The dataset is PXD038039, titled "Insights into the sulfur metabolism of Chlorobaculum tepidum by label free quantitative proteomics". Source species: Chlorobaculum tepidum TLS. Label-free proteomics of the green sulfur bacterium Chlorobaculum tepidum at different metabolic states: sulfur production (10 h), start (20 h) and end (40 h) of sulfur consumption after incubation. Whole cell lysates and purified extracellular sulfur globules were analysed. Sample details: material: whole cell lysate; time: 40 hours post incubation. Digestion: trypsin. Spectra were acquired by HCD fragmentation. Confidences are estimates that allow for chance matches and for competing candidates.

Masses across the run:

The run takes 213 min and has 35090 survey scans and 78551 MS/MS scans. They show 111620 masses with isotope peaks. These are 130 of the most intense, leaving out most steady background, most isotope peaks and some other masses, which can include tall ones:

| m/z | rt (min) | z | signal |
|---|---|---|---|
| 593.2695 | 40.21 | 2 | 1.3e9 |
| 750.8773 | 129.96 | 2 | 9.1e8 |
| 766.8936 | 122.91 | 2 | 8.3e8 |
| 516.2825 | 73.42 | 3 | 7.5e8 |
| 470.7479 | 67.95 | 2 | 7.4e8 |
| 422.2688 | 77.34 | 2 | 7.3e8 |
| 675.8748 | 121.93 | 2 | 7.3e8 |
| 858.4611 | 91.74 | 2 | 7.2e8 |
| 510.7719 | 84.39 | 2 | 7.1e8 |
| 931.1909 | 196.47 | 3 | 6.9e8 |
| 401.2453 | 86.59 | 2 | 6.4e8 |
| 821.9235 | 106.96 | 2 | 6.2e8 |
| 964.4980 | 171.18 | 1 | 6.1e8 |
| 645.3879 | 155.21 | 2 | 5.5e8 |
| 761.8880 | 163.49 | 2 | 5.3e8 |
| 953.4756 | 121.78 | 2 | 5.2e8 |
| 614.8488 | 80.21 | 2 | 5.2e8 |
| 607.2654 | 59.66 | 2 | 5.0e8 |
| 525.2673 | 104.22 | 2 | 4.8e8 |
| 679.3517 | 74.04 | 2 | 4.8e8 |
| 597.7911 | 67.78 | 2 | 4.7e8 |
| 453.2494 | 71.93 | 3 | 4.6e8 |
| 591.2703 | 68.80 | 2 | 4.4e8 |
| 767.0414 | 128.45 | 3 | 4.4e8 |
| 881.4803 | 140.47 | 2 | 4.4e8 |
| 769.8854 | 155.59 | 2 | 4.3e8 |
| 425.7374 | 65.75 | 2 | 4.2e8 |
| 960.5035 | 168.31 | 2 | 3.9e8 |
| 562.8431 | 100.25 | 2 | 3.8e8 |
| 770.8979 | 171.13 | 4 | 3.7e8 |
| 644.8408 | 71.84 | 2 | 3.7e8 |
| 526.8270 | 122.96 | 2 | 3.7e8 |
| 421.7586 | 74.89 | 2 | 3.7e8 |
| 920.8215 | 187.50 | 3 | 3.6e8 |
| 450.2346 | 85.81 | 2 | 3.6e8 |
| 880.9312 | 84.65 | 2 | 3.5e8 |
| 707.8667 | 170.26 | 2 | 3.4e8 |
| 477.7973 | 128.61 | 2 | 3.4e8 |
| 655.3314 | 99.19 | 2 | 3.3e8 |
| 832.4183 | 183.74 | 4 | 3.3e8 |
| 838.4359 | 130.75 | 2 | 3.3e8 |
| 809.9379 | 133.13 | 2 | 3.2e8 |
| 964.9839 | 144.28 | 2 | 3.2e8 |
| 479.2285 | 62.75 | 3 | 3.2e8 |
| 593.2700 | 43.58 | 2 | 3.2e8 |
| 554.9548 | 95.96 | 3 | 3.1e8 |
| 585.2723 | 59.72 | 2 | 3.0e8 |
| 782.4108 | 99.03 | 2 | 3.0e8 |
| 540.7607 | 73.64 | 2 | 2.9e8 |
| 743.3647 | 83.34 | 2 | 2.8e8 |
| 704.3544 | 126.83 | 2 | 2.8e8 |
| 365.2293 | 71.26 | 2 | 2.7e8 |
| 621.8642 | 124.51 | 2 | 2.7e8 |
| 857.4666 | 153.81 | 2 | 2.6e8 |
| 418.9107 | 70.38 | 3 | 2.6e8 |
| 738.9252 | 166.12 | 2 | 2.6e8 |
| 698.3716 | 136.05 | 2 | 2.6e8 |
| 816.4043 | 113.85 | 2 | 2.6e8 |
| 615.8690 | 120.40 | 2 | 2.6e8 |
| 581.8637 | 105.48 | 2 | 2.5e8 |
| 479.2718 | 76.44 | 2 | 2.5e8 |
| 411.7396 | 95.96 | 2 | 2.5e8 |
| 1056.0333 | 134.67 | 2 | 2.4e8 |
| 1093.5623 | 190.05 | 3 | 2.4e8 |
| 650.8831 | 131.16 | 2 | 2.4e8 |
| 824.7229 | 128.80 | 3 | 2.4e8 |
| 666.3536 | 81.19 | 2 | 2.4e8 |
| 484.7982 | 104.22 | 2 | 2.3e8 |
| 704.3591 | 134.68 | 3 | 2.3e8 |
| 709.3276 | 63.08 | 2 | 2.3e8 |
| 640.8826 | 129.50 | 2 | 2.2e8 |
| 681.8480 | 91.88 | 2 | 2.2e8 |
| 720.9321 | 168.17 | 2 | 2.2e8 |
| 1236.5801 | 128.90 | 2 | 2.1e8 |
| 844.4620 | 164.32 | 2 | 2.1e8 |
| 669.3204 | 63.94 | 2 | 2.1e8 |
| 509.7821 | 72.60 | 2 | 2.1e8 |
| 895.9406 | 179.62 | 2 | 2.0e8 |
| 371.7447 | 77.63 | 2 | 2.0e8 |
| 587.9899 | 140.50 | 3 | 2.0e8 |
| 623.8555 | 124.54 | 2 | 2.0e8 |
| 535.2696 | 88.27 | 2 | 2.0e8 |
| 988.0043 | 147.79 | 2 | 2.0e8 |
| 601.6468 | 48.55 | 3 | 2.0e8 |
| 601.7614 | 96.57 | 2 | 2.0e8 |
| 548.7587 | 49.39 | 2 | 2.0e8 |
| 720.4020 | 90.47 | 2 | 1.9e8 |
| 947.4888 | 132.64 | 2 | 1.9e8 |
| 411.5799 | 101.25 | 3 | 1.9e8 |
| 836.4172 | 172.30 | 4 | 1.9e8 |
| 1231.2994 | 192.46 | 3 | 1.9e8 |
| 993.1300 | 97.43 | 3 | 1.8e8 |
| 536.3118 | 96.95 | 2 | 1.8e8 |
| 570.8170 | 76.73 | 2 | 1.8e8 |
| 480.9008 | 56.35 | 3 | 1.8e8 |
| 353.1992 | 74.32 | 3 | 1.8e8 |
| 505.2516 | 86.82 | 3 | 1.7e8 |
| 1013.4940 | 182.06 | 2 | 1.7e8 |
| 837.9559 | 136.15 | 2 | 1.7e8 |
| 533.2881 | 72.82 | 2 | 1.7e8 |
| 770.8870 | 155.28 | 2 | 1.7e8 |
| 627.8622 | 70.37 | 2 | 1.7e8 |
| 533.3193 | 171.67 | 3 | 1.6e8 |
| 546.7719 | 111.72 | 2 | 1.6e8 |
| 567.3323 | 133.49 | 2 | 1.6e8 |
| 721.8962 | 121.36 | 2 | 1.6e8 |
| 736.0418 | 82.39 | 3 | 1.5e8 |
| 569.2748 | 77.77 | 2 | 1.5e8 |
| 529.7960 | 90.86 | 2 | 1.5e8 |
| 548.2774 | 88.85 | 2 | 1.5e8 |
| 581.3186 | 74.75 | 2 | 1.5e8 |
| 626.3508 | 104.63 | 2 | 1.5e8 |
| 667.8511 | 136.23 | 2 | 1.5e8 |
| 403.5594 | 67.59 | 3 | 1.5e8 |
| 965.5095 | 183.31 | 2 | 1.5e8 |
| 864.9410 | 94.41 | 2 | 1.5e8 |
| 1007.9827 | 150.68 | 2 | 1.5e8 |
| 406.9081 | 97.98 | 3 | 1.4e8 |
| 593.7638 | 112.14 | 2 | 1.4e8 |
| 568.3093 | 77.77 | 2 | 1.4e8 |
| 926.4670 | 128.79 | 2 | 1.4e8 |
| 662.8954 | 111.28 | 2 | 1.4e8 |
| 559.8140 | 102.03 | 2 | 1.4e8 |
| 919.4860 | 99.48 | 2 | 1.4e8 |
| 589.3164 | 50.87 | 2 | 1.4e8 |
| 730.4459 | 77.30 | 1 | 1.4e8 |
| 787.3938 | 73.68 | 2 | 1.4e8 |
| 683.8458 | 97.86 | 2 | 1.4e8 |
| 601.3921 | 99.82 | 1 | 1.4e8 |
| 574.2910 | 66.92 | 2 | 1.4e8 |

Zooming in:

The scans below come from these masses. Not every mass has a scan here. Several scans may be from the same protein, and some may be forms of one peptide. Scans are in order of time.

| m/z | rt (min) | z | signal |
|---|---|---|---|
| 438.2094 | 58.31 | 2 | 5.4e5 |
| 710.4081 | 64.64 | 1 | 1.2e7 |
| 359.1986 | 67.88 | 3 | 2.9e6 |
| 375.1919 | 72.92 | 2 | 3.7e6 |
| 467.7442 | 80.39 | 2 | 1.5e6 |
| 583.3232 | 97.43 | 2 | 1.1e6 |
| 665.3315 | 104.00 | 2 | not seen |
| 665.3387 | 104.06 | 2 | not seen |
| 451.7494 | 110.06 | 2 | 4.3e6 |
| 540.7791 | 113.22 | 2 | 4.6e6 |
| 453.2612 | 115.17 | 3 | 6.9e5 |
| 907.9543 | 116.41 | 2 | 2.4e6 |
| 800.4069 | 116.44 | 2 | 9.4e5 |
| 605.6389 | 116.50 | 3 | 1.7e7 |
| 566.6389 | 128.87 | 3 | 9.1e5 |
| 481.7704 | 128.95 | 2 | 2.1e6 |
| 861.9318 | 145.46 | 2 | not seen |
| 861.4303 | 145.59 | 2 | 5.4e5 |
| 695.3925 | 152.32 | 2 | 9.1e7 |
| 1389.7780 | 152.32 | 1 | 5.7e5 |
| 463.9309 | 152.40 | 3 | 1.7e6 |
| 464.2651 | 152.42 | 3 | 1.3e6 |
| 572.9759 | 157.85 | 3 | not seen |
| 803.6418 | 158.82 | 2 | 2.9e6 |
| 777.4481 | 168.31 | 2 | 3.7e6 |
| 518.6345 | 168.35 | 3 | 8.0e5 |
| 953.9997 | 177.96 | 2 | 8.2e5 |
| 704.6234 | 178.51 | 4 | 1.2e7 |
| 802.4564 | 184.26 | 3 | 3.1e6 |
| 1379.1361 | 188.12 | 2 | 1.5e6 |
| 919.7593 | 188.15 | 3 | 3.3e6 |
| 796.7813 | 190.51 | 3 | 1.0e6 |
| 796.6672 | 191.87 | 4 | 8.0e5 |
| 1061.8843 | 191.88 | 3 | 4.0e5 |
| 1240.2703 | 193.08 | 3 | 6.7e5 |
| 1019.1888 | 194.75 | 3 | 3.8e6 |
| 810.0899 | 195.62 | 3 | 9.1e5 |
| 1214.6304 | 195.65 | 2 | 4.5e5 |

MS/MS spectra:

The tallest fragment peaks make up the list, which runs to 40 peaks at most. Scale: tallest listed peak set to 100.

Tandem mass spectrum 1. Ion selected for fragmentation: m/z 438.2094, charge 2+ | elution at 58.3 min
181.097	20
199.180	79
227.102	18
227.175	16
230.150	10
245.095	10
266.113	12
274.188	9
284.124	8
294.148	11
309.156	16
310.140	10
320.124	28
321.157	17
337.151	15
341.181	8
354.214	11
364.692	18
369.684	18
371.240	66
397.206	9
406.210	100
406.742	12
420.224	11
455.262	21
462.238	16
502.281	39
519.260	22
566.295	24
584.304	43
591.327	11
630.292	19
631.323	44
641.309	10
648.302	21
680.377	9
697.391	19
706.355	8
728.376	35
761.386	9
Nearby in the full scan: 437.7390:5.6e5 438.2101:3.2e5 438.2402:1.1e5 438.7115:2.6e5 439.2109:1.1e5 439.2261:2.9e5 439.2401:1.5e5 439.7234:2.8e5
Ranking: {"M[Oxidation]PEMPVR": "99%"}
From: NADH-quinone oxidoreductase subunit A (nuoA, Q8KEC3)
Fragment assignments:
y2 274.188
y3 371.240
y4 502.281
y5 631.323
y6 728.376
y6(2+) 364.692
b2 245.095
y3-NH3 354.214
b2-CH4SO 181.097
b3-CH4SO 310.140
precursor-CH4SO(2+) 406.210
Apparently also in the isolation window: ILEGPAM[Oxidation]K, charge 2, m/z 437.74; its peaks: b2 227.175, y2 294.148, y4 462.238, y5 519.260, y6 648.302, y7 761.386

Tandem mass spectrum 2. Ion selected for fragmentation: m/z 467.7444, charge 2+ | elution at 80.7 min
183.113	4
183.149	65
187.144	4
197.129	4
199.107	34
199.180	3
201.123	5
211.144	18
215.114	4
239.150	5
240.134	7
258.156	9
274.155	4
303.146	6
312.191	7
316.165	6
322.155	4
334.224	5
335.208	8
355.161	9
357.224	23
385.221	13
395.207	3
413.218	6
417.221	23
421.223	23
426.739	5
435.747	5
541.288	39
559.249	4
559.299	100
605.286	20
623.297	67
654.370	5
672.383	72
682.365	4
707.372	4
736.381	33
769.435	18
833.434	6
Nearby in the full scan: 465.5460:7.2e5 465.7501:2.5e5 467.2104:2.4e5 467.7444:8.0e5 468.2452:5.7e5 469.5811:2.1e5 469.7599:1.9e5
Ranking: {"TPIW[Oxidation]VM[Oxidation]R": "90%"}
From: Uroporphyrinogen decarboxylase (hemE, Q8KAW2)
Fragment assignments:
y2 322.155
y3 421.223
y4 623.297
y5 736.381
y6 833.434
y6(2+) 417.221
b2 199.107
b3 312.191
y2-CH4SO 258.156
y3-CH4SO 357.224
y4-CH4SO 559.299
y4-H2O 605.286
y5-CH4SO 672.383
y6-CH4SO 769.435
y6-CH4SO(2+) 385.221
precursor-CH4SO(2+) 435.747
internal PIW[Oxidation] 413.218

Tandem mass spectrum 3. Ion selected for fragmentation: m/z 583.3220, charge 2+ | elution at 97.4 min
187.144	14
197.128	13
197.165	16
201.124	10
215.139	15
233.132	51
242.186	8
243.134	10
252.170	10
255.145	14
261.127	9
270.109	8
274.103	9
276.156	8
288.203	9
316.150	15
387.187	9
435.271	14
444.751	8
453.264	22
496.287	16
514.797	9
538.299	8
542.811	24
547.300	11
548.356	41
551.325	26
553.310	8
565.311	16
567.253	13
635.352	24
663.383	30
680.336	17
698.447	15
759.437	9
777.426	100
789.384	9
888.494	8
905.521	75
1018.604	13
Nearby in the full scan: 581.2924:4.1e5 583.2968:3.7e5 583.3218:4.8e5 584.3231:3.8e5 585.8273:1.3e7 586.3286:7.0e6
Ranking: {"M[Oxidation]LKNDLFIR": "99%"}
From: Uroporphyrinogen decarboxylase (hemE, Q8KAW2)
Fragment assignments:
y2 288.203
y3 435.271
y4 548.356
y5 663.383
y6 777.426
y7 905.521
y7(2+) 453.264
y8 1018.604
b2 261.127
y7-NH3 888.494
y7-NH3(2+) 444.751
b2-CH4SO 197.128
b4-H2O(2+) 243.134
a2 233.132
precursor-CH4SO(2+) 551.325
internal LK 242.186

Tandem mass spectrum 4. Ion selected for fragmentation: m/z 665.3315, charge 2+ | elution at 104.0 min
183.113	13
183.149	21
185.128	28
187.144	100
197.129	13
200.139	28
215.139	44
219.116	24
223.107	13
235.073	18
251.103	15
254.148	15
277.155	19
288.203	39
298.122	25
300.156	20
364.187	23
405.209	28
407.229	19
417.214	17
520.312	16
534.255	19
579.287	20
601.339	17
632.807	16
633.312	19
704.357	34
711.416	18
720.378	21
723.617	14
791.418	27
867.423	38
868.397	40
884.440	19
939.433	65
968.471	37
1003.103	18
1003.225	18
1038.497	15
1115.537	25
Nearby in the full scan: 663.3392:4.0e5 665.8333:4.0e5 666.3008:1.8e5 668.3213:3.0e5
Ranking: {"TLFTYAVEGGGSK": "90%"}
From: Uroporphyrinogen decarboxylase (hemE, Q8KAW2)
Fragment assignments:
y5 405.209
y6 534.255
y7 633.312
y8 704.357
y9 867.423
y10 968.471
y11 1115.537
b2 215.139
b2-H2O 197.129
a2 187.144
internal AVE 300.156

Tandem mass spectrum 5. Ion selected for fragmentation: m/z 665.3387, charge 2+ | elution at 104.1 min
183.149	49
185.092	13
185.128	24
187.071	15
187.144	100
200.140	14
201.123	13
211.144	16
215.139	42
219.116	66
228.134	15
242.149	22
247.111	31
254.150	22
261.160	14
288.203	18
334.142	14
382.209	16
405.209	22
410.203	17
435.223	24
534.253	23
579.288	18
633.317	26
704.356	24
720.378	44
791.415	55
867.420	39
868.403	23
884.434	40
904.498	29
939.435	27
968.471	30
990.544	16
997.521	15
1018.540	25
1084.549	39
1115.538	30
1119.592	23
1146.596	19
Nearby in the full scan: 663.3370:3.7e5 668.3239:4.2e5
The same precursor as scan 4 and at about the same time. The peaks in common include that scan's b2, y5, y6, y7, y8, y9, y10 and y11.
Ranking: {"TLFTYAVEGGGSK": "99%"}
From: Uroporphyrinogen decarboxylase (hemE, Q8KAW2)
Fragment assignments:
y5 405.209
y6 534.253
y7 633.317
y8 704.356
y9 867.420
y10 968.471
y11 1115.538
b2 215.139
a2 187.144
internal TYAV 435.223

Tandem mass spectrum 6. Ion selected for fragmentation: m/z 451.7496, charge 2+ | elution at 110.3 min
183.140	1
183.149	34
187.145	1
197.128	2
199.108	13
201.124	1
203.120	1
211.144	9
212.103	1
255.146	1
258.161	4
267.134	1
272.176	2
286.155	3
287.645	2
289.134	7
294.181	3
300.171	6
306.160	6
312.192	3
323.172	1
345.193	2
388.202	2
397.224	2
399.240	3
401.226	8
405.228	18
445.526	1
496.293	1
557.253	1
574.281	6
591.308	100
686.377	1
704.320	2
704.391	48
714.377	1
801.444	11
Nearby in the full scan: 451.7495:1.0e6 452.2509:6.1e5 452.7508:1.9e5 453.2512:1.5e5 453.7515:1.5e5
Against scan 2, the neutral mass is about 31.99 Da lighter. Recurring here: that scan's b2 and b3. Shifted by that mass, divided by the ion's charge: scan 2's y4 to 591.308, y5 to 704.391, y6 to 801.444, y6(2+) to 401.226.
Ranking: {"TPIWVMR": "99%"}
From: Uroporphyrinogen decarboxylase (hemE, Q8KAW2)
Fragment assignments:
y2 306.160
y3 405.228
y4 591.308
y5 704.391
y6 801.444
y6(2+) 401.226
b2 199.108
b3 312.192
y2-NH3 289.134
y3-NH3 388.202
y4-NH3 574.281
y4-NH3(2+) 287.645
b3-H2O 294.181
internal PI-CO 183.149
internal PI 211.144
internal WV-CO 258.161
internal IW-CO 272.176
internal WV 286.155
internal IW 300.171
internal PIW 397.224
internal IWV 399.240
internal PIWV 496.293

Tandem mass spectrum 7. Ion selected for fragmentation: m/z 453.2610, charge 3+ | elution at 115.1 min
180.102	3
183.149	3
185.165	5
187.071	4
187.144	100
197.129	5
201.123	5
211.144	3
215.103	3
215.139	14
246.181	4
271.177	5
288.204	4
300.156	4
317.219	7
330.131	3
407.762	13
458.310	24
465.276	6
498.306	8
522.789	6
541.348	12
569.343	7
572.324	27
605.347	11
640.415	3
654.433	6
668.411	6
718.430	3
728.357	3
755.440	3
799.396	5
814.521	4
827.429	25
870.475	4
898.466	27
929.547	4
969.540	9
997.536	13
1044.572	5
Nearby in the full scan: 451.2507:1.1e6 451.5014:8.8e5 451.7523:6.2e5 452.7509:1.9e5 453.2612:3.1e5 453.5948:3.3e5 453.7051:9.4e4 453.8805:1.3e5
Ranking: {"TIVDDIRIDAVK": "99%"}
From: hydroxymethylpyrimidine kinase (thiD, Q8KD78)
Fragment assignments:
y2 246.181
y3 317.219
y7 814.521
y7(2+) 407.762
y8 929.547
y8(2+) 465.276
y9 1044.572
y9(2+) 522.789
y10(2+) 572.324
b2 215.139
b2-H2O 197.129
a2 187.144
internal VD 215.103
internal VDD 330.131
internal DIRI 498.306
Apparently also in the isolation window: ADLM[Oxidation]GIIR, charge 2, m/z 452.75; its peaks: b2 187.071, y2 288.204, b3 300.156, y4 458.310, y5 605.347, y6 718.430

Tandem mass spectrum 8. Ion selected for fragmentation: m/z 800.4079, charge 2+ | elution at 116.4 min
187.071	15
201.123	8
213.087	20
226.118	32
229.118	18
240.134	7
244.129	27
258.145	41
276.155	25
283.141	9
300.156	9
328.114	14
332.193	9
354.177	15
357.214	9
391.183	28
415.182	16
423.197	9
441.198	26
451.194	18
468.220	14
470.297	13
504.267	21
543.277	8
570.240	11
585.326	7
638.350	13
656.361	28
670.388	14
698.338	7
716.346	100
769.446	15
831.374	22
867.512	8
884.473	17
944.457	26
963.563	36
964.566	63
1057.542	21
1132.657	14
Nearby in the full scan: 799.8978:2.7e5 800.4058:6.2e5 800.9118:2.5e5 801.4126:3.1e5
Ranking: {"ADIDKLIDPDIDEK": "99%"}
From: Uroporphyrinogen decarboxylase (hemE, Q8KAW2)
Fragment assignments:
y2 276.155
y3 391.183
y4 504.267
y6 716.346
y7 831.374
y8 944.457
y9 1057.542
b2 187.071
b3 300.156
b4 415.182
b5 543.277
b6 656.361
b7 769.446
b8 884.473
y2-H2O 258.145
y6-H2O 698.338
b6-H2O 638.350
internal DI-CO 201.123
internal DP 213.087
internal DI 229.118
internal DK 244.129
internal DPD 328.114
internal IDK 357.214
internal IDPD 441.198
internal IDKL 470.297
internal PDIDE 570.240

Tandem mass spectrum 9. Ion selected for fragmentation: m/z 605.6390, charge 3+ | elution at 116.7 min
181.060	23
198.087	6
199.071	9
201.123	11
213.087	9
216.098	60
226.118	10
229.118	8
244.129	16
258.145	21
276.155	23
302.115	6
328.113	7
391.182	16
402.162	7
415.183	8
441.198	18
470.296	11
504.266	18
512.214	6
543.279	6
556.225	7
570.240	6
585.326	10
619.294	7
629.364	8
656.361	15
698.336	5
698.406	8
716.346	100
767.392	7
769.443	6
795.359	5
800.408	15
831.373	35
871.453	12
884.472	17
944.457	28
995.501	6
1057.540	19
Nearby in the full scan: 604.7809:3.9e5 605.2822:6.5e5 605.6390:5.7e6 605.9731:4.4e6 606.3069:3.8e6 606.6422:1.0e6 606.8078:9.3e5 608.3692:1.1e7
Against scan 8, the neutral mass is about 215.09 Da heavier. Recurring here: scan 8's y2, y3, y4, y6, y7, y8 and y9. Moved by the same mass: scan 8's b2 to 402.162 (b4 here), b6 to 871.453 (b8 here).
Ranking: {"SQADIDKLIDPDIDEK": "99%"}
From: Uroporphyrinogen decarboxylase (hemE, Q8KAW2)
Fragment assignments:
y2 276.155
y3 391.182
y4 504.266
y5 619.294
y6 716.346
y7 831.373
y8 944.457
y9 1057.540
y14(2+) 800.408
b2 216.098
b4 402.162
b8 871.453
y2-H2O 258.145
y6-H2O 698.336
b2-H2O 198.087
b2-NH3 199.071
internal DI-CO 201.123
internal DP 213.087
internal DI 229.118
internal DK 244.129
internal DPD 328.113
internal ADID 415.183
internal IDPD 441.198
internal IDKL 470.296
internal PDIDE 570.240

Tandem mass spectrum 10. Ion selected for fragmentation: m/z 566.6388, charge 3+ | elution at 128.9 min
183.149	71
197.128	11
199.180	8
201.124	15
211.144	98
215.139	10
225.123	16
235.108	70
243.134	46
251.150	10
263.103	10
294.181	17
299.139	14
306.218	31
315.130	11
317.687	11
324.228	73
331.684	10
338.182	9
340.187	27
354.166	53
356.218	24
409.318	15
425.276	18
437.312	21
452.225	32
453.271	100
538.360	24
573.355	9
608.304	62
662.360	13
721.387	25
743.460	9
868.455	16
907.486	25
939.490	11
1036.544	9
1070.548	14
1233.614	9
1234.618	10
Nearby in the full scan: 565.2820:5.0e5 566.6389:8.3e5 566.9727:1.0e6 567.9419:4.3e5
Ranking: {"SIHNIPPAFIGEQFK": "99%"}
From: hydroxymethylpyrimidine kinase (thiD, Q8KD78)
Fragment assignments:
y2 294.181
y5 608.304
y6 721.387
y7 868.455
y8 939.490
y9 1036.544
b2 201.124
b3 338.182
b4 452.225
b6 662.360
b6(2+) 331.684
internal GEQ 315.130

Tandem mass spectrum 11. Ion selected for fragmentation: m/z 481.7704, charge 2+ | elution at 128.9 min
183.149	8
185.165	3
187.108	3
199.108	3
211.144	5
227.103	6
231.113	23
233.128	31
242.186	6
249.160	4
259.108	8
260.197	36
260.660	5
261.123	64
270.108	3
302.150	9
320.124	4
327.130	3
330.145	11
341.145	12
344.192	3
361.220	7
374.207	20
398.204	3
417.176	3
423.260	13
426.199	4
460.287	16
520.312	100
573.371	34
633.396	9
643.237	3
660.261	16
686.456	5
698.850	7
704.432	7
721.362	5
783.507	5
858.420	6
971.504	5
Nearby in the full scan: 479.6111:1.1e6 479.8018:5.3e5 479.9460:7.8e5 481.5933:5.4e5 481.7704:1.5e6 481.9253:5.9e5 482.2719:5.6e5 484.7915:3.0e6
Ranking: {"[Glu->pyro-Glu]-EFALPYIK": "75%"}
From: Uroporphyrinogen decarboxylase (hemE, Q8KAW2), if the peptide is right
Fragment assignments:
y2 260.197
y3 423.260
y4 520.312
y4(2+) 260.660
y5 633.396
y6 704.432
b2 259.108
b3 330.145
y2-H2O 242.186
a2 231.113
a3 302.150
internal LP-CO 183.149
internal LP 211.144
internal PY-CO 233.128
internal PY 261.123
internal LPY 374.207

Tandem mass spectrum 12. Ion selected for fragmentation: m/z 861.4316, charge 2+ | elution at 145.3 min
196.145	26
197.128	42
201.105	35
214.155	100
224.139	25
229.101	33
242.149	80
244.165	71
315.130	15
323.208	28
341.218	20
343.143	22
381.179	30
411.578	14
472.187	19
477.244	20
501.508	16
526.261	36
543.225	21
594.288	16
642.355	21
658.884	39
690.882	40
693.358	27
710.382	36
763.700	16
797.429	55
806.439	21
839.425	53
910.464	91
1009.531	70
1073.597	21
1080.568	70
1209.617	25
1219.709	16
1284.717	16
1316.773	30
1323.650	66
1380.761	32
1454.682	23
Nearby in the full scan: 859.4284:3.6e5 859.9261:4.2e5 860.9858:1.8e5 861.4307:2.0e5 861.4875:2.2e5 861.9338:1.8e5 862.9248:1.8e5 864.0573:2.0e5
Ranking: {"GLPMNEAVAEAISYTR": "99%"}
From: hydroxymethylpyrimidine kinase (thiD, Q8KD78)
Fragment assignments:
y4 526.261
y6 710.382
y7 839.425
y8 910.464
y9 1009.531
y10 1080.568
y11 1209.617
y12 1323.650
y13 1454.682
y6-NH3 693.358
internal AVA 242.149
internal NEA 315.130
internal PMN 343.143
internal PMNE 472.187
internal PMNEA 543.225

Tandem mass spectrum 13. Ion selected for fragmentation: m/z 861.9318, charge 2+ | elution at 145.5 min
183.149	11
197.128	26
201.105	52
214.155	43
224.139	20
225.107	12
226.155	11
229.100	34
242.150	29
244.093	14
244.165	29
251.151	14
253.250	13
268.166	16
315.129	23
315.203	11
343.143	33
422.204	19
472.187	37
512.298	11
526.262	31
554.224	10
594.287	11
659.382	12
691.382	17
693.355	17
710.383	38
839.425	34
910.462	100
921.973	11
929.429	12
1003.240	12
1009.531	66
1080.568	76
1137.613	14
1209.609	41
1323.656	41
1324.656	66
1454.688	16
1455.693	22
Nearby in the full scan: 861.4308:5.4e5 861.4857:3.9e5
Ranking: {"GLPMNEAVAEAISYTR with an M+1 precursor": "99%"}
From: hydroxymethylpyrimidine kinase (thiD, Q8KD78)
Fragment assignments:
y4 526.262
y6 710.383
y7 839.425
y8 910.462
y9 1009.531
y10 1080.568
y11 1209.609
y12 1323.656
y13 1454.688
b3 268.166
y3-NH3 422.204
y6-NH3 693.355
internal PM-CO 201.105
internal PM 229.100
internal AVA 242.150
internal NE 244.093
internal NEA 315.129
internal PMN 343.143
internal PMNE 472.187
y12 isotope 1324.656
y13 isotope 1455.693

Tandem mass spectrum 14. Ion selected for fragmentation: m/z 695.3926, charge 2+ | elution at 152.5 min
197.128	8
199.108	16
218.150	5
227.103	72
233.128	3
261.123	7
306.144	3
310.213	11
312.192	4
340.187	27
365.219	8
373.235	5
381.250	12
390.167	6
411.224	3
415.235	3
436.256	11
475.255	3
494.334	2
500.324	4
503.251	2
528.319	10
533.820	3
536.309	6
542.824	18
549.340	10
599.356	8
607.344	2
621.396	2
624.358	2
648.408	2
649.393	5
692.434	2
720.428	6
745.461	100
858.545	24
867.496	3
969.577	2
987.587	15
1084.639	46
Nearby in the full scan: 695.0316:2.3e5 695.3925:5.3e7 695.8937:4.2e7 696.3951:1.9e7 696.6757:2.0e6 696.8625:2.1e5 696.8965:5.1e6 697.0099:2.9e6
Ranking: {"AAYPEIPVIAFAK": "99%"}
From: Uroporphyrinogen decarboxylase (hemE, Q8KAW2)
Fragment assignments:
y2 218.150
y3 365.219
y4 436.256
y5 549.340
y6 648.408
y7 745.461
y7(2+) 373.235
y8 858.545
y9 987.587
y10 1084.639
y10(2+) 542.824
y11(2+) 624.358
b3 306.144
y9-H2O 969.577
y10-H2O(2+) 533.820
internal PV 197.128
internal PE-CO 199.108
internal PE 227.103
internal YP-CO 233.128
internal YP 261.123
internal IPV 310.213
internal PEI 340.187
internal PVIA 381.250
internal YPE 390.167
internal YPEI 503.251
internal PVIAF 528.319
internal PEIPV 536.309
internal PVIAFA 599.356
internal PEIPVI 649.393

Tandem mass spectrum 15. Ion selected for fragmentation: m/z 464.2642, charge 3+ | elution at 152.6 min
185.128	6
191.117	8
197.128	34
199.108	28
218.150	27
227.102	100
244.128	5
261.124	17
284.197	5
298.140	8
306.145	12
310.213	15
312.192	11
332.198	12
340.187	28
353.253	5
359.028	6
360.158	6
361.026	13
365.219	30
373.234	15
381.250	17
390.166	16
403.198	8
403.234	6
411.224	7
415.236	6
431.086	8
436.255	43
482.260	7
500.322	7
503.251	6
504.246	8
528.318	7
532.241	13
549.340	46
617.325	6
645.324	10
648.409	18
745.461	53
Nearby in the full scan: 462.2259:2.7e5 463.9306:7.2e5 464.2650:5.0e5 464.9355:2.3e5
Ranking: {"AAYPEIPVIAFAK with an M+1 precursor": "99%"}
From: Uroporphyrinogen decarboxylase (hemE, Q8KAW2)
Fragment assignments:
y2 218.150
y3 365.219
y4 436.255
y5 549.340
y6 648.409
y7 745.461
y7(2+) 373.234
b3 306.145
b4 403.198
b5 532.241
b6 645.324
a5 504.246
a6 617.325
internal IA 185.128
internal PV 197.128
internal PE-CO 199.108
internal PE 227.102
internal YP 261.124
internal VIA 284.197
internal IPV 310.213
internal IAF 332.198
internal PEI 340.187
internal PVIA 381.250
internal YPE 390.166
internal IAFA 403.234
internal YPEI 503.251
internal PVIAF 528.318

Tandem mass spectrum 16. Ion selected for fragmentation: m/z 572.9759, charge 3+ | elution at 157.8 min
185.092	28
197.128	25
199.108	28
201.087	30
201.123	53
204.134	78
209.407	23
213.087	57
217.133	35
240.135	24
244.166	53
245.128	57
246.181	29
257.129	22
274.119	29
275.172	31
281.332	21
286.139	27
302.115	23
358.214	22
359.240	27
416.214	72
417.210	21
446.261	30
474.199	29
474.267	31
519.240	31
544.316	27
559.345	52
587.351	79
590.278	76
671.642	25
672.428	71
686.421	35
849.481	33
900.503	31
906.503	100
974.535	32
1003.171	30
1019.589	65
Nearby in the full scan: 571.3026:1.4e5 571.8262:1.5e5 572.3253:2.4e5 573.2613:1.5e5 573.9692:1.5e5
Ranking: {"PDIDEKLGYVLDAIR": "99%"}
From: Uroporphyrinogen decarboxylase (hemE, Q8KAW2)
Fragment assignments:
y3 359.240
y4 474.267
y5 587.351
y6 686.421
y7 849.481
y8 906.503
y9 1019.589
b2 213.087
a2 185.092

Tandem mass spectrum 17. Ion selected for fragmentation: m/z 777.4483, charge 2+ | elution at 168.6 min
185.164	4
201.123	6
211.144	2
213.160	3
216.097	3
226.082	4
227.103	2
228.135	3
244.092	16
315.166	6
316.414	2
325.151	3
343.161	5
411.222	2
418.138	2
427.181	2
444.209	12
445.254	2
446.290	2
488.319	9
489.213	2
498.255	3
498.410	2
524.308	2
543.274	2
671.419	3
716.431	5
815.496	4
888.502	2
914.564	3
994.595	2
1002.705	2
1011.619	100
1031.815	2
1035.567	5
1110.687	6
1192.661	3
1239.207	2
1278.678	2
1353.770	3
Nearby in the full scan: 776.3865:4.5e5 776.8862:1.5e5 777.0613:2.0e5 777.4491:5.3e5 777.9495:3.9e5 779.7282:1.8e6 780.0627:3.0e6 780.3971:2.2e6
Ranking: {"SLNEVPVVLDTVLR": "99%"}
From: hydroxymethylpyrimidine kinase (thiD, Q8KD78)
Fragment assignments:
y4 488.319
y6 716.431
y7 815.496
y8 914.564
y9 1011.619
y10 1110.687
y12 1353.770
b2 201.123
b3 315.166
b4 444.209
b5 543.274
y9-NH3 994.595
b4-NH3 427.181
internal VL-CO 185.164
internal VL 213.160
internal NE-CO 216.097
internal NE-H2O 226.082
internal LN 228.135
internal NE 244.092
internal NEV-H2O 325.151
internal NEV 343.161
internal PVVLD 524.308

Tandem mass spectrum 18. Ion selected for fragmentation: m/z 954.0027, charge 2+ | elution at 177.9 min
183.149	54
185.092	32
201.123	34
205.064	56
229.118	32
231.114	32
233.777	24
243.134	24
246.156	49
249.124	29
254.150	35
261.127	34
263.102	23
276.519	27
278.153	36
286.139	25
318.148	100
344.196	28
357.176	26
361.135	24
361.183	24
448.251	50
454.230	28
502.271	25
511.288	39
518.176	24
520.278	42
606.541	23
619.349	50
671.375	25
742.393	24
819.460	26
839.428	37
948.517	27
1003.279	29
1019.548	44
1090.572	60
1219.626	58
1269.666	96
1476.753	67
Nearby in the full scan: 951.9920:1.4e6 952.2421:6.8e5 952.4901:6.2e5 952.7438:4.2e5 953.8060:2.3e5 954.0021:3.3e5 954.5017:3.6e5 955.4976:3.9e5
Ranking: {"IGM[Oxidation]LGSLEAAETVVELMK": "90%"}
From: hydroxymethylpyrimidine kinase (thiD, Q8KD78)
Fragment assignments:
y2 278.153
y4 520.278
y5 619.349
y7 819.460
y8 948.517
y9 1019.548
y10 1090.572
y11 1219.626
y14 1476.753
b3 318.148
y2-NH3 261.127
y4-H2O 502.271
b3-CH4SO 254.150
b6-CH4SO 511.288

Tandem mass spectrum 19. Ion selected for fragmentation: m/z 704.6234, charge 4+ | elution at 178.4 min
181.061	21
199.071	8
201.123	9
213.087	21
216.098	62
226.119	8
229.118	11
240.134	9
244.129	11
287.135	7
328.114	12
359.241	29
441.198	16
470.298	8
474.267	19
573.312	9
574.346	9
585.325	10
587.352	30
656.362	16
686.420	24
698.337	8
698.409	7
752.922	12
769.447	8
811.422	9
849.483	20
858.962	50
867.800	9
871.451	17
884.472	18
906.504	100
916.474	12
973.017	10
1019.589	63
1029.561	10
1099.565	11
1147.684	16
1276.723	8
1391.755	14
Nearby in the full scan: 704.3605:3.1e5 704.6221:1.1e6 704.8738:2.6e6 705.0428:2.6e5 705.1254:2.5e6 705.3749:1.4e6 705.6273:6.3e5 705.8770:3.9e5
Relative to scan 9, this peptide measures about 1000.57 Da heavier. The peaks in common include that scan's b2 and b8. Moved by the same mass: scan 9's y2 to 1276.723 (y11 here), y3 to 1391.755 (y12 here).
Ranking: {"SQADIDKLIDPDIDEKLGYVLDAIR": "99%"}
From: Uroporphyrinogen decarboxylase (hemE, Q8KAW2)
Fragment assignments:
y3 359.241
y4 474.267
y5 587.352
y6 686.420
y7 849.483
y8 906.504
y9 1019.589
y10 1147.684
y10(2+) 574.346
y11 1276.723
y12 1391.755
y13(2+) 752.922
y15(2+) 858.962
y16(2+) 916.474
y17(2+) 973.017
y18(2+) 1029.561
b2 216.098
b3 287.135
b8 871.451
b10 1099.565
b2-NH3 199.071
internal DI-CO 201.123
internal DP 213.087
internal DI 229.118
internal DK 244.129
internal DPD 328.114
internal IDPD 441.198
internal IDKL 470.298
internal PDIDEK 698.337

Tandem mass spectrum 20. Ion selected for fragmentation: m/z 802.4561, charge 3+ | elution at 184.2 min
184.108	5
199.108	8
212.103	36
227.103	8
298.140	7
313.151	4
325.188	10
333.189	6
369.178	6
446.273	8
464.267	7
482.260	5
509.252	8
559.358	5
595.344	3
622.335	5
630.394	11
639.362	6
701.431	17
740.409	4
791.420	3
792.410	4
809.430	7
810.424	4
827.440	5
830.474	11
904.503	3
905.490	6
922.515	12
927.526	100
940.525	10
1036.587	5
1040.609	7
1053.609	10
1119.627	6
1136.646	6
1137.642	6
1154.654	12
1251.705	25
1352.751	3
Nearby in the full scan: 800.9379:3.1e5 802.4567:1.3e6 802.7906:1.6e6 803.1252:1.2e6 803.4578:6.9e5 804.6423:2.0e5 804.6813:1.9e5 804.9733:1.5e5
Ranking: {"QLFHLTSLITPNLPEAAILTGR": "99%"}
From: hydroxymethylpyrimidine kinase (thiD, Q8KD78)
Fragment assignments:
y3 333.189
y4 446.273
y5 559.358
y6 630.394
y7 701.431
y8 830.474
y9 927.526
y9(2+) 464.267
y10 1040.609
y13 1352.751
b5 639.362
b6 740.409
b7 827.440
b8 940.525
b9 1053.609
b10 1154.654
b11 1251.705
b4-NH3 509.252
b5-NH3 622.335
b7-H2O 809.430
b8-H2O 922.515
b9-NH3 1036.587
b10-H2O 1136.646
internal PN-CO 184.108
internal TP 199.108
internal PN 212.103
internal PE 227.103
internal PEA 298.140
internal TPN 313.151
internal PNL 325.188
internal PEAA 369.178
internal PEAAI 482.260
internal PEAAIL 595.344
b10-H2O isotope 1137.642

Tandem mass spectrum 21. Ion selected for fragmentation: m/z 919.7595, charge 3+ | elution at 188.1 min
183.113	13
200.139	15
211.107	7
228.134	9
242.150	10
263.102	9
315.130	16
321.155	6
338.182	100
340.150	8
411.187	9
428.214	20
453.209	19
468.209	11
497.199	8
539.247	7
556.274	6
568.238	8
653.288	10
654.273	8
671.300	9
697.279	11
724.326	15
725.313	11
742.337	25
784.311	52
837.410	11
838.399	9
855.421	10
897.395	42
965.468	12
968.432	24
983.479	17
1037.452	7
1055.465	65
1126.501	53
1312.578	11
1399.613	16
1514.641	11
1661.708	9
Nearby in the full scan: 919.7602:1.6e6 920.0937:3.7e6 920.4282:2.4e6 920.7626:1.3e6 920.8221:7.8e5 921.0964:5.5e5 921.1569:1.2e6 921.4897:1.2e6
Ranking: {"QVEAGADAIQIFDSWASALSEDDYR": "99%"}
From: Uroporphyrinogen decarboxylase (hemE, Q8KAW2)
Fragment assignments:
y2 338.182
y3 453.209
y4 568.238
y5 697.279
y6 784.311
y7 897.395
y8 968.432
y9 1055.465
y10 1126.501
y11 1312.578
y12 1399.613
y13 1514.641
y14 1661.708
b2 228.134
b4 428.214
b6 556.274
b7 671.300
b8 742.337
b9 855.421
b10 983.479
y2-NH3 321.155
y9-H2O 1037.452
b2-NH3 211.107
b3-NH3 340.150
b4-NH3 411.187
b5-NH3 468.209
b6-NH3 539.247
b7-H2O 653.288
b7-NH3 654.273
b8-H2O 724.326
b8-NH3 725.313
b9-H2O 837.410
b9-NH3 838.399
b10-H2O 965.468
a2 200.139
internal IQ 242.150
internal FD 263.102
internal AGAD 315.130

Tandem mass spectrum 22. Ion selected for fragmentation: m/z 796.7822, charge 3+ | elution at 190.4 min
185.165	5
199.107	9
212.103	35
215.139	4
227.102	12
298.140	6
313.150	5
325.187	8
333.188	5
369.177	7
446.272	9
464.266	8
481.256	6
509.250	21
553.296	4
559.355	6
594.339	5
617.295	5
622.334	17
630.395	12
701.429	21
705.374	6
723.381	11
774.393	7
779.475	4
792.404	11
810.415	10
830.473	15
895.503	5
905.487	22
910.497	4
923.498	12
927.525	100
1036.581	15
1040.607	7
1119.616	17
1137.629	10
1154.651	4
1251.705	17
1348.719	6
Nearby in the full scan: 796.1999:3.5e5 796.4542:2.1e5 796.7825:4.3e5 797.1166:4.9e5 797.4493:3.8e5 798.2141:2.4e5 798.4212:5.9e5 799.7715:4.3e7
Compared with scan 20, the neutral mass is about 17.02 Da lighter. Shared peaks include scan 20's y4, y5, y6, y7, y8, y9, y9(2+) and y10. Moved by the same mass: that scan's b5 to 622.334, b6 to 723.381, b7 to 810.415, b8 to 923.498, b9 to 1036.581.
Ranking: {"[Gln->pyro-Glu]-QLFHLTSLITPNLPEAAILTGR": "99%"}
From: hydroxymethylpyrimidine kinase (thiD, Q8KD78)
Fragment assignments:
y3 333.188
y4 446.272
y5 559.355
y6 630.395
y7 701.429
y8 830.473
y9 927.525
y9(2+) 464.266
y10 1040.607
y11 1154.651
y12 1251.705
b4 509.250
b5 622.334
b6 723.381
b7 810.415
b8 923.498
b9 1036.581
b10 1137.629
b12 1348.719
y9-NH3 910.497
b6-H2O 705.374
b7-H2O 792.404
b8-H2O 905.487
b10-H2O 1119.616
a4 481.256
a5 594.339
a8 895.503
internal TP 199.107
internal PN 212.103
internal LT 215.139
internal PE 227.102
internal PEA 298.140
internal TPN 313.150
internal PNL 325.187
internal PEAA 369.177

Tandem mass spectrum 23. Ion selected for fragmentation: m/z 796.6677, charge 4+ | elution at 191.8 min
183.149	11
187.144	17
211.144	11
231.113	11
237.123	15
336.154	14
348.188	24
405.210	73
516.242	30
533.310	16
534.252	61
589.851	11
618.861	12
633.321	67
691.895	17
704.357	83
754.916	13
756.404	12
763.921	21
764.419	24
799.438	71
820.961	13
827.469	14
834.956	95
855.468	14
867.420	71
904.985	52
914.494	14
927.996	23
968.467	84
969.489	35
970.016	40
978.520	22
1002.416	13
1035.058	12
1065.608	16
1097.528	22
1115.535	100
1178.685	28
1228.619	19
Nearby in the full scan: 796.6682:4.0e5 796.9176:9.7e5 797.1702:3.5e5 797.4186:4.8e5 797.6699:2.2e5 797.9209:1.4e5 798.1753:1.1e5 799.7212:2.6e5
Compared with scan 5, the neutral mass is about 1853.98 Da heavier. Recurring here: scan 5's y5, y6, y7, y8, y9, y10 and y11.
Ranking: {"KELNDRVPLIGFSGAAWTLFTYAVEGGGSK": "99%"}
From: Uroporphyrinogen decarboxylase (hemE, Q8KAW2)
Fragment assignments:
y4 348.188
y5 405.210
y6 534.252
y7 633.321
y8 704.357
y9 867.420
y10 968.467
y11 1115.535
y12 1228.619
b6 756.404
b7 855.468
b9 1065.608
b9(2+) 533.310
b10 1178.685
b10(2+) 589.851
b12(2+) 691.895
b14(2+) 763.921
b15(2+) 799.438
b16(2+) 834.956
b17(2+) 927.996
b18(2+) 978.520
b19(2+) 1035.058
y6-H2O 516.242
y11-H2O 1097.528
b14-H2O(2+) 754.916
b18-NH3(2+) 970.016
a7 827.469
internal PL-CO 183.149
internal PL 211.144
internal TYA 336.154
b14(2+) isotope 764.419

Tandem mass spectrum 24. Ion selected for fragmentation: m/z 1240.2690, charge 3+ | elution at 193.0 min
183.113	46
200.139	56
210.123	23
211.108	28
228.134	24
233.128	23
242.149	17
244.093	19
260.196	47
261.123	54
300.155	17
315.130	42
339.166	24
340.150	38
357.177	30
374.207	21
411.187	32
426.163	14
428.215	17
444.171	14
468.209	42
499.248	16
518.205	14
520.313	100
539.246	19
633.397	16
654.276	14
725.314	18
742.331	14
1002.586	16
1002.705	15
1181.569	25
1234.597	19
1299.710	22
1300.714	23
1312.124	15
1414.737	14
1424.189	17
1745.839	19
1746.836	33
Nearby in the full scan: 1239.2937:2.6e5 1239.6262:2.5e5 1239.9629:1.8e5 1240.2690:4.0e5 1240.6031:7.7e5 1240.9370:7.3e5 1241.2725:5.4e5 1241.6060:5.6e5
Compared with scan 21, the neutral mass is about 961.53 Da heavier. Shared peaks include scan 21's b2, b4 and b8. Shifted by that mass: scan 21's y2 to 1299.710 (y10 here), y3 to 1414.737 (y11 here), y6 to 1745.839 (y14 here).
Ranking: {"QVEAGADAIQIFDSWASALSEDDYREFALPYIK": "90%"}
From: Uroporphyrinogen decarboxylase (hemE, Q8KAW2)
Fragment assignments:
y2 260.196
y4 520.313
y5 633.397
y10 1299.710
y11 1414.737
y14 1745.839
y22(2+) 1312.124
b2 228.134
b3 357.177
b4 428.215
b8 742.331
y24-NH3(2+) 1424.189
b2-H2O 210.123
b2-NH3 211.108
b3-H2O 339.166
b3-NH3 340.150
b4-NH3 411.187
b5-NH3 468.209
b6-NH3 539.246
b7-NH3 654.276
b8-NH3 725.314
a2 200.139
precursor-NH3(3+) 1234.597
internal PY-CO 233.128
internal IQ 242.149
internal GAD 244.093
internal PY 261.123
internal VEA 300.155
internal AGAD 315.130
internal LPY 374.207
y10 isotope 1300.714
y14 isotope 1746.836

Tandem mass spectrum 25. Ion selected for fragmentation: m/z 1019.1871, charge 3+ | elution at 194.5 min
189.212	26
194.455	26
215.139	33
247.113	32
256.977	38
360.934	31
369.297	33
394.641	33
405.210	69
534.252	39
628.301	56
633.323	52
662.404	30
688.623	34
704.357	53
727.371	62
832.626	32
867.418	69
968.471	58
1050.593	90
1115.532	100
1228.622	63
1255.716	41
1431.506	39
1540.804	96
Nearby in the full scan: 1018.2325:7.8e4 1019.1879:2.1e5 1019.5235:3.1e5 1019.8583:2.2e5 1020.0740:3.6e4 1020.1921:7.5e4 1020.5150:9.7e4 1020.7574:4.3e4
Compared with scan 23, the neutral mass is about 128.10 Da lighter. Shared peaks include scan 23's y5, y6, y7, y8, y9, y10, y11 and y12. Shifted by that mass: that scan's b6 to 628.301 (b5 here), b7 to 727.371 (b6 here), b10 to 1050.593 (b9 here).
Ranking: {"ELNDRVPLIGFSGAAWTLFTYAVEGGGSK": "90%"}
From: Uroporphyrinogen decarboxylase (hemE, Q8KAW2)
Fragment assignments:
y5 405.210
y6 534.252
y7 633.323
y8 704.357
y9 867.418
y10 968.471
y11 1115.532
y12 1228.622
b5 628.301
b6 727.371
b9 1050.593
b15 1540.804
a2 215.139

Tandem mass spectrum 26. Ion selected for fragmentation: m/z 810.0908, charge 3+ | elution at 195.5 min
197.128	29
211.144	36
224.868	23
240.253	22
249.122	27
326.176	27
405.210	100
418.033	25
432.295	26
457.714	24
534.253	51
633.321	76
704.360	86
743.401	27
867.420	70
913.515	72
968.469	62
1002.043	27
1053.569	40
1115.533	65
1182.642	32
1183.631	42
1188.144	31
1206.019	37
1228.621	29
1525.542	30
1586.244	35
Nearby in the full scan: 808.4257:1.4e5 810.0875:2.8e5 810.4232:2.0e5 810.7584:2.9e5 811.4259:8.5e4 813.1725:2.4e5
Relative to scan 25, the neutral mass is about 627.29 Da lighter. Recurring here: scan 25's y5, y6, y7, y8, y9, y10, y11 and y12. Moved by the same mass: that scan's b15 to 913.515 (b10 here).
Ranking: {"VPLIGFSGAAWTLFTYAVEGGGSK": "90%"}
From: Uroporphyrinogen decarboxylase (hemE, Q8KAW2)
Fragment assignments:
y5 405.210
y6 534.253
y7 633.321
y8 704.360
y9 867.420
y10 968.469
y11 1115.533
y12 1228.621
b2 197.128
b10 913.515
b12-H2O 1182.642
internal PL 211.144
internal FT 249.122

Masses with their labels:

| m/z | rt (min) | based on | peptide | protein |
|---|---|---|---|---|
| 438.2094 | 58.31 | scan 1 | M[Oxidation]PEMPVR | nuoA |
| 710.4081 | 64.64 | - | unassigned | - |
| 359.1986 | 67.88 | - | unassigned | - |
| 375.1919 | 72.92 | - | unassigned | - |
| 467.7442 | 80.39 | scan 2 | TPIW[Oxidation]VM[Oxidation]R | hemE |
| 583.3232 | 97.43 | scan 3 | M[Oxidation]LKNDLFIR | hemE |
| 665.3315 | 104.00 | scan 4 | TLFTYAVEGGGSK | hemE |
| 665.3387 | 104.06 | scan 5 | TLFTYAVEGGGSK | hemE |
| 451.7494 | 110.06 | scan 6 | TPIWVMR | hemE |
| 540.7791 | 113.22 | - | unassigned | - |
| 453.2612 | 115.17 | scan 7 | TIVDDIRIDAVK | thiD |
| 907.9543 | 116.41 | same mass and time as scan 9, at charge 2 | SQADIDKLIDPDIDEK | hemE |
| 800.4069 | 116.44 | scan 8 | ADIDKLIDPDIDEK | hemE |
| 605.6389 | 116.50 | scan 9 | SQADIDKLIDPDIDEK | hemE |
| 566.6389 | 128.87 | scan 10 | SIHNIPPAFIGEQFK | thiD |
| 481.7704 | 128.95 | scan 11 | [Glu->pyro-Glu]-EFALPYIK (uncertain) | hemE, if the peptide is right |
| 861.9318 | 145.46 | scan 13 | GLPMNEAVAEAISYTR with an M+1 precursor | thiD |
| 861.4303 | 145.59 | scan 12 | GLPMNEAVAEAISYTR | thiD |
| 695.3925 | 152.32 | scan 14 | AAYPEIPVIAFAK | hemE |
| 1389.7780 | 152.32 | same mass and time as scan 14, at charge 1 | AAYPEIPVIAFAK | hemE |
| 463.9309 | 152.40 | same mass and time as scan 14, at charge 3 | AAYPEIPVIAFAK | hemE |
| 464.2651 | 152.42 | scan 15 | AAYPEIPVIAFAK with an M+1 precursor | hemE |
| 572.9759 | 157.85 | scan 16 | PDIDEKLGYVLDAIR | hemE |
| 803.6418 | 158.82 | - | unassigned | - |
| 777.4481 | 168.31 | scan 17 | SLNEVPVVLDTVLR | thiD |
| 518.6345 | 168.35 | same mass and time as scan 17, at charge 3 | SLNEVPVVLDTVLR | thiD |
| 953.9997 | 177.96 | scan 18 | IGM[Oxidation]LGSLEAAETVVELMK | thiD |
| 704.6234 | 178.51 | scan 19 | SQADIDKLIDPDIDEKLGYVLDAIR | hemE |
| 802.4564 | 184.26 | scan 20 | QLFHLTSLITPNLPEAAILTGR | thiD |
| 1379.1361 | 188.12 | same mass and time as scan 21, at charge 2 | QVEAGADAIQIFDSWASALSEDDYR | hemE |
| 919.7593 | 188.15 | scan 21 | QVEAGADAIQIFDSWASALSEDDYR | hemE |
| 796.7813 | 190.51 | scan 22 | [Gln->pyro-Glu]-QLFHLTSLITPNLPEAAILTGR | thiD |
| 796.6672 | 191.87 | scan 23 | KELNDRVPLIGFSGAAWTLFTYAVEGGGSK | hemE |
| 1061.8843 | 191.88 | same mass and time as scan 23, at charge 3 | KELNDRVPLIGFSGAAWTLFTYAVEGGGSK | hemE |
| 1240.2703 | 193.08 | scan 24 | QVEAGADAIQIFDSWASALSEDDYREFALPYIK | hemE |
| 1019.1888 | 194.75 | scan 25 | ELNDRVPLIGFSGAAWTLFTYAVEGGGSK | hemE |
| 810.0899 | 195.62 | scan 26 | VPLIGFSGAAWTLFTYAVEGGGSK | hemE |
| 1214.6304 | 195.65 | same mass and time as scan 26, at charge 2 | VPLIGFSGAAWTLFTYAVEGGGSK | hemE |

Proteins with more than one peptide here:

- Scans 2, 3, 4, 5, 6, 8, 9, 14, 15, 16, 19, 21, 23, 24, 25 and 26: 13 peptides of Uroporphyrinogen decarboxylase (hemE, Q8KAW2). These scans cover residues 1-9, 19-25, 102-126, 130-159, 193-225 and 233-245 of its 351 residues. Scan 11 may belong here too.
- Scans 7, 10, 12, 13, 17, 18, 20 and 22: 6 peptides of hydroxymethylpyrimidine kinase (thiD, Q8KD78). These scans cover residues 53-111, 129-150 and 228-243 of its 277 residues.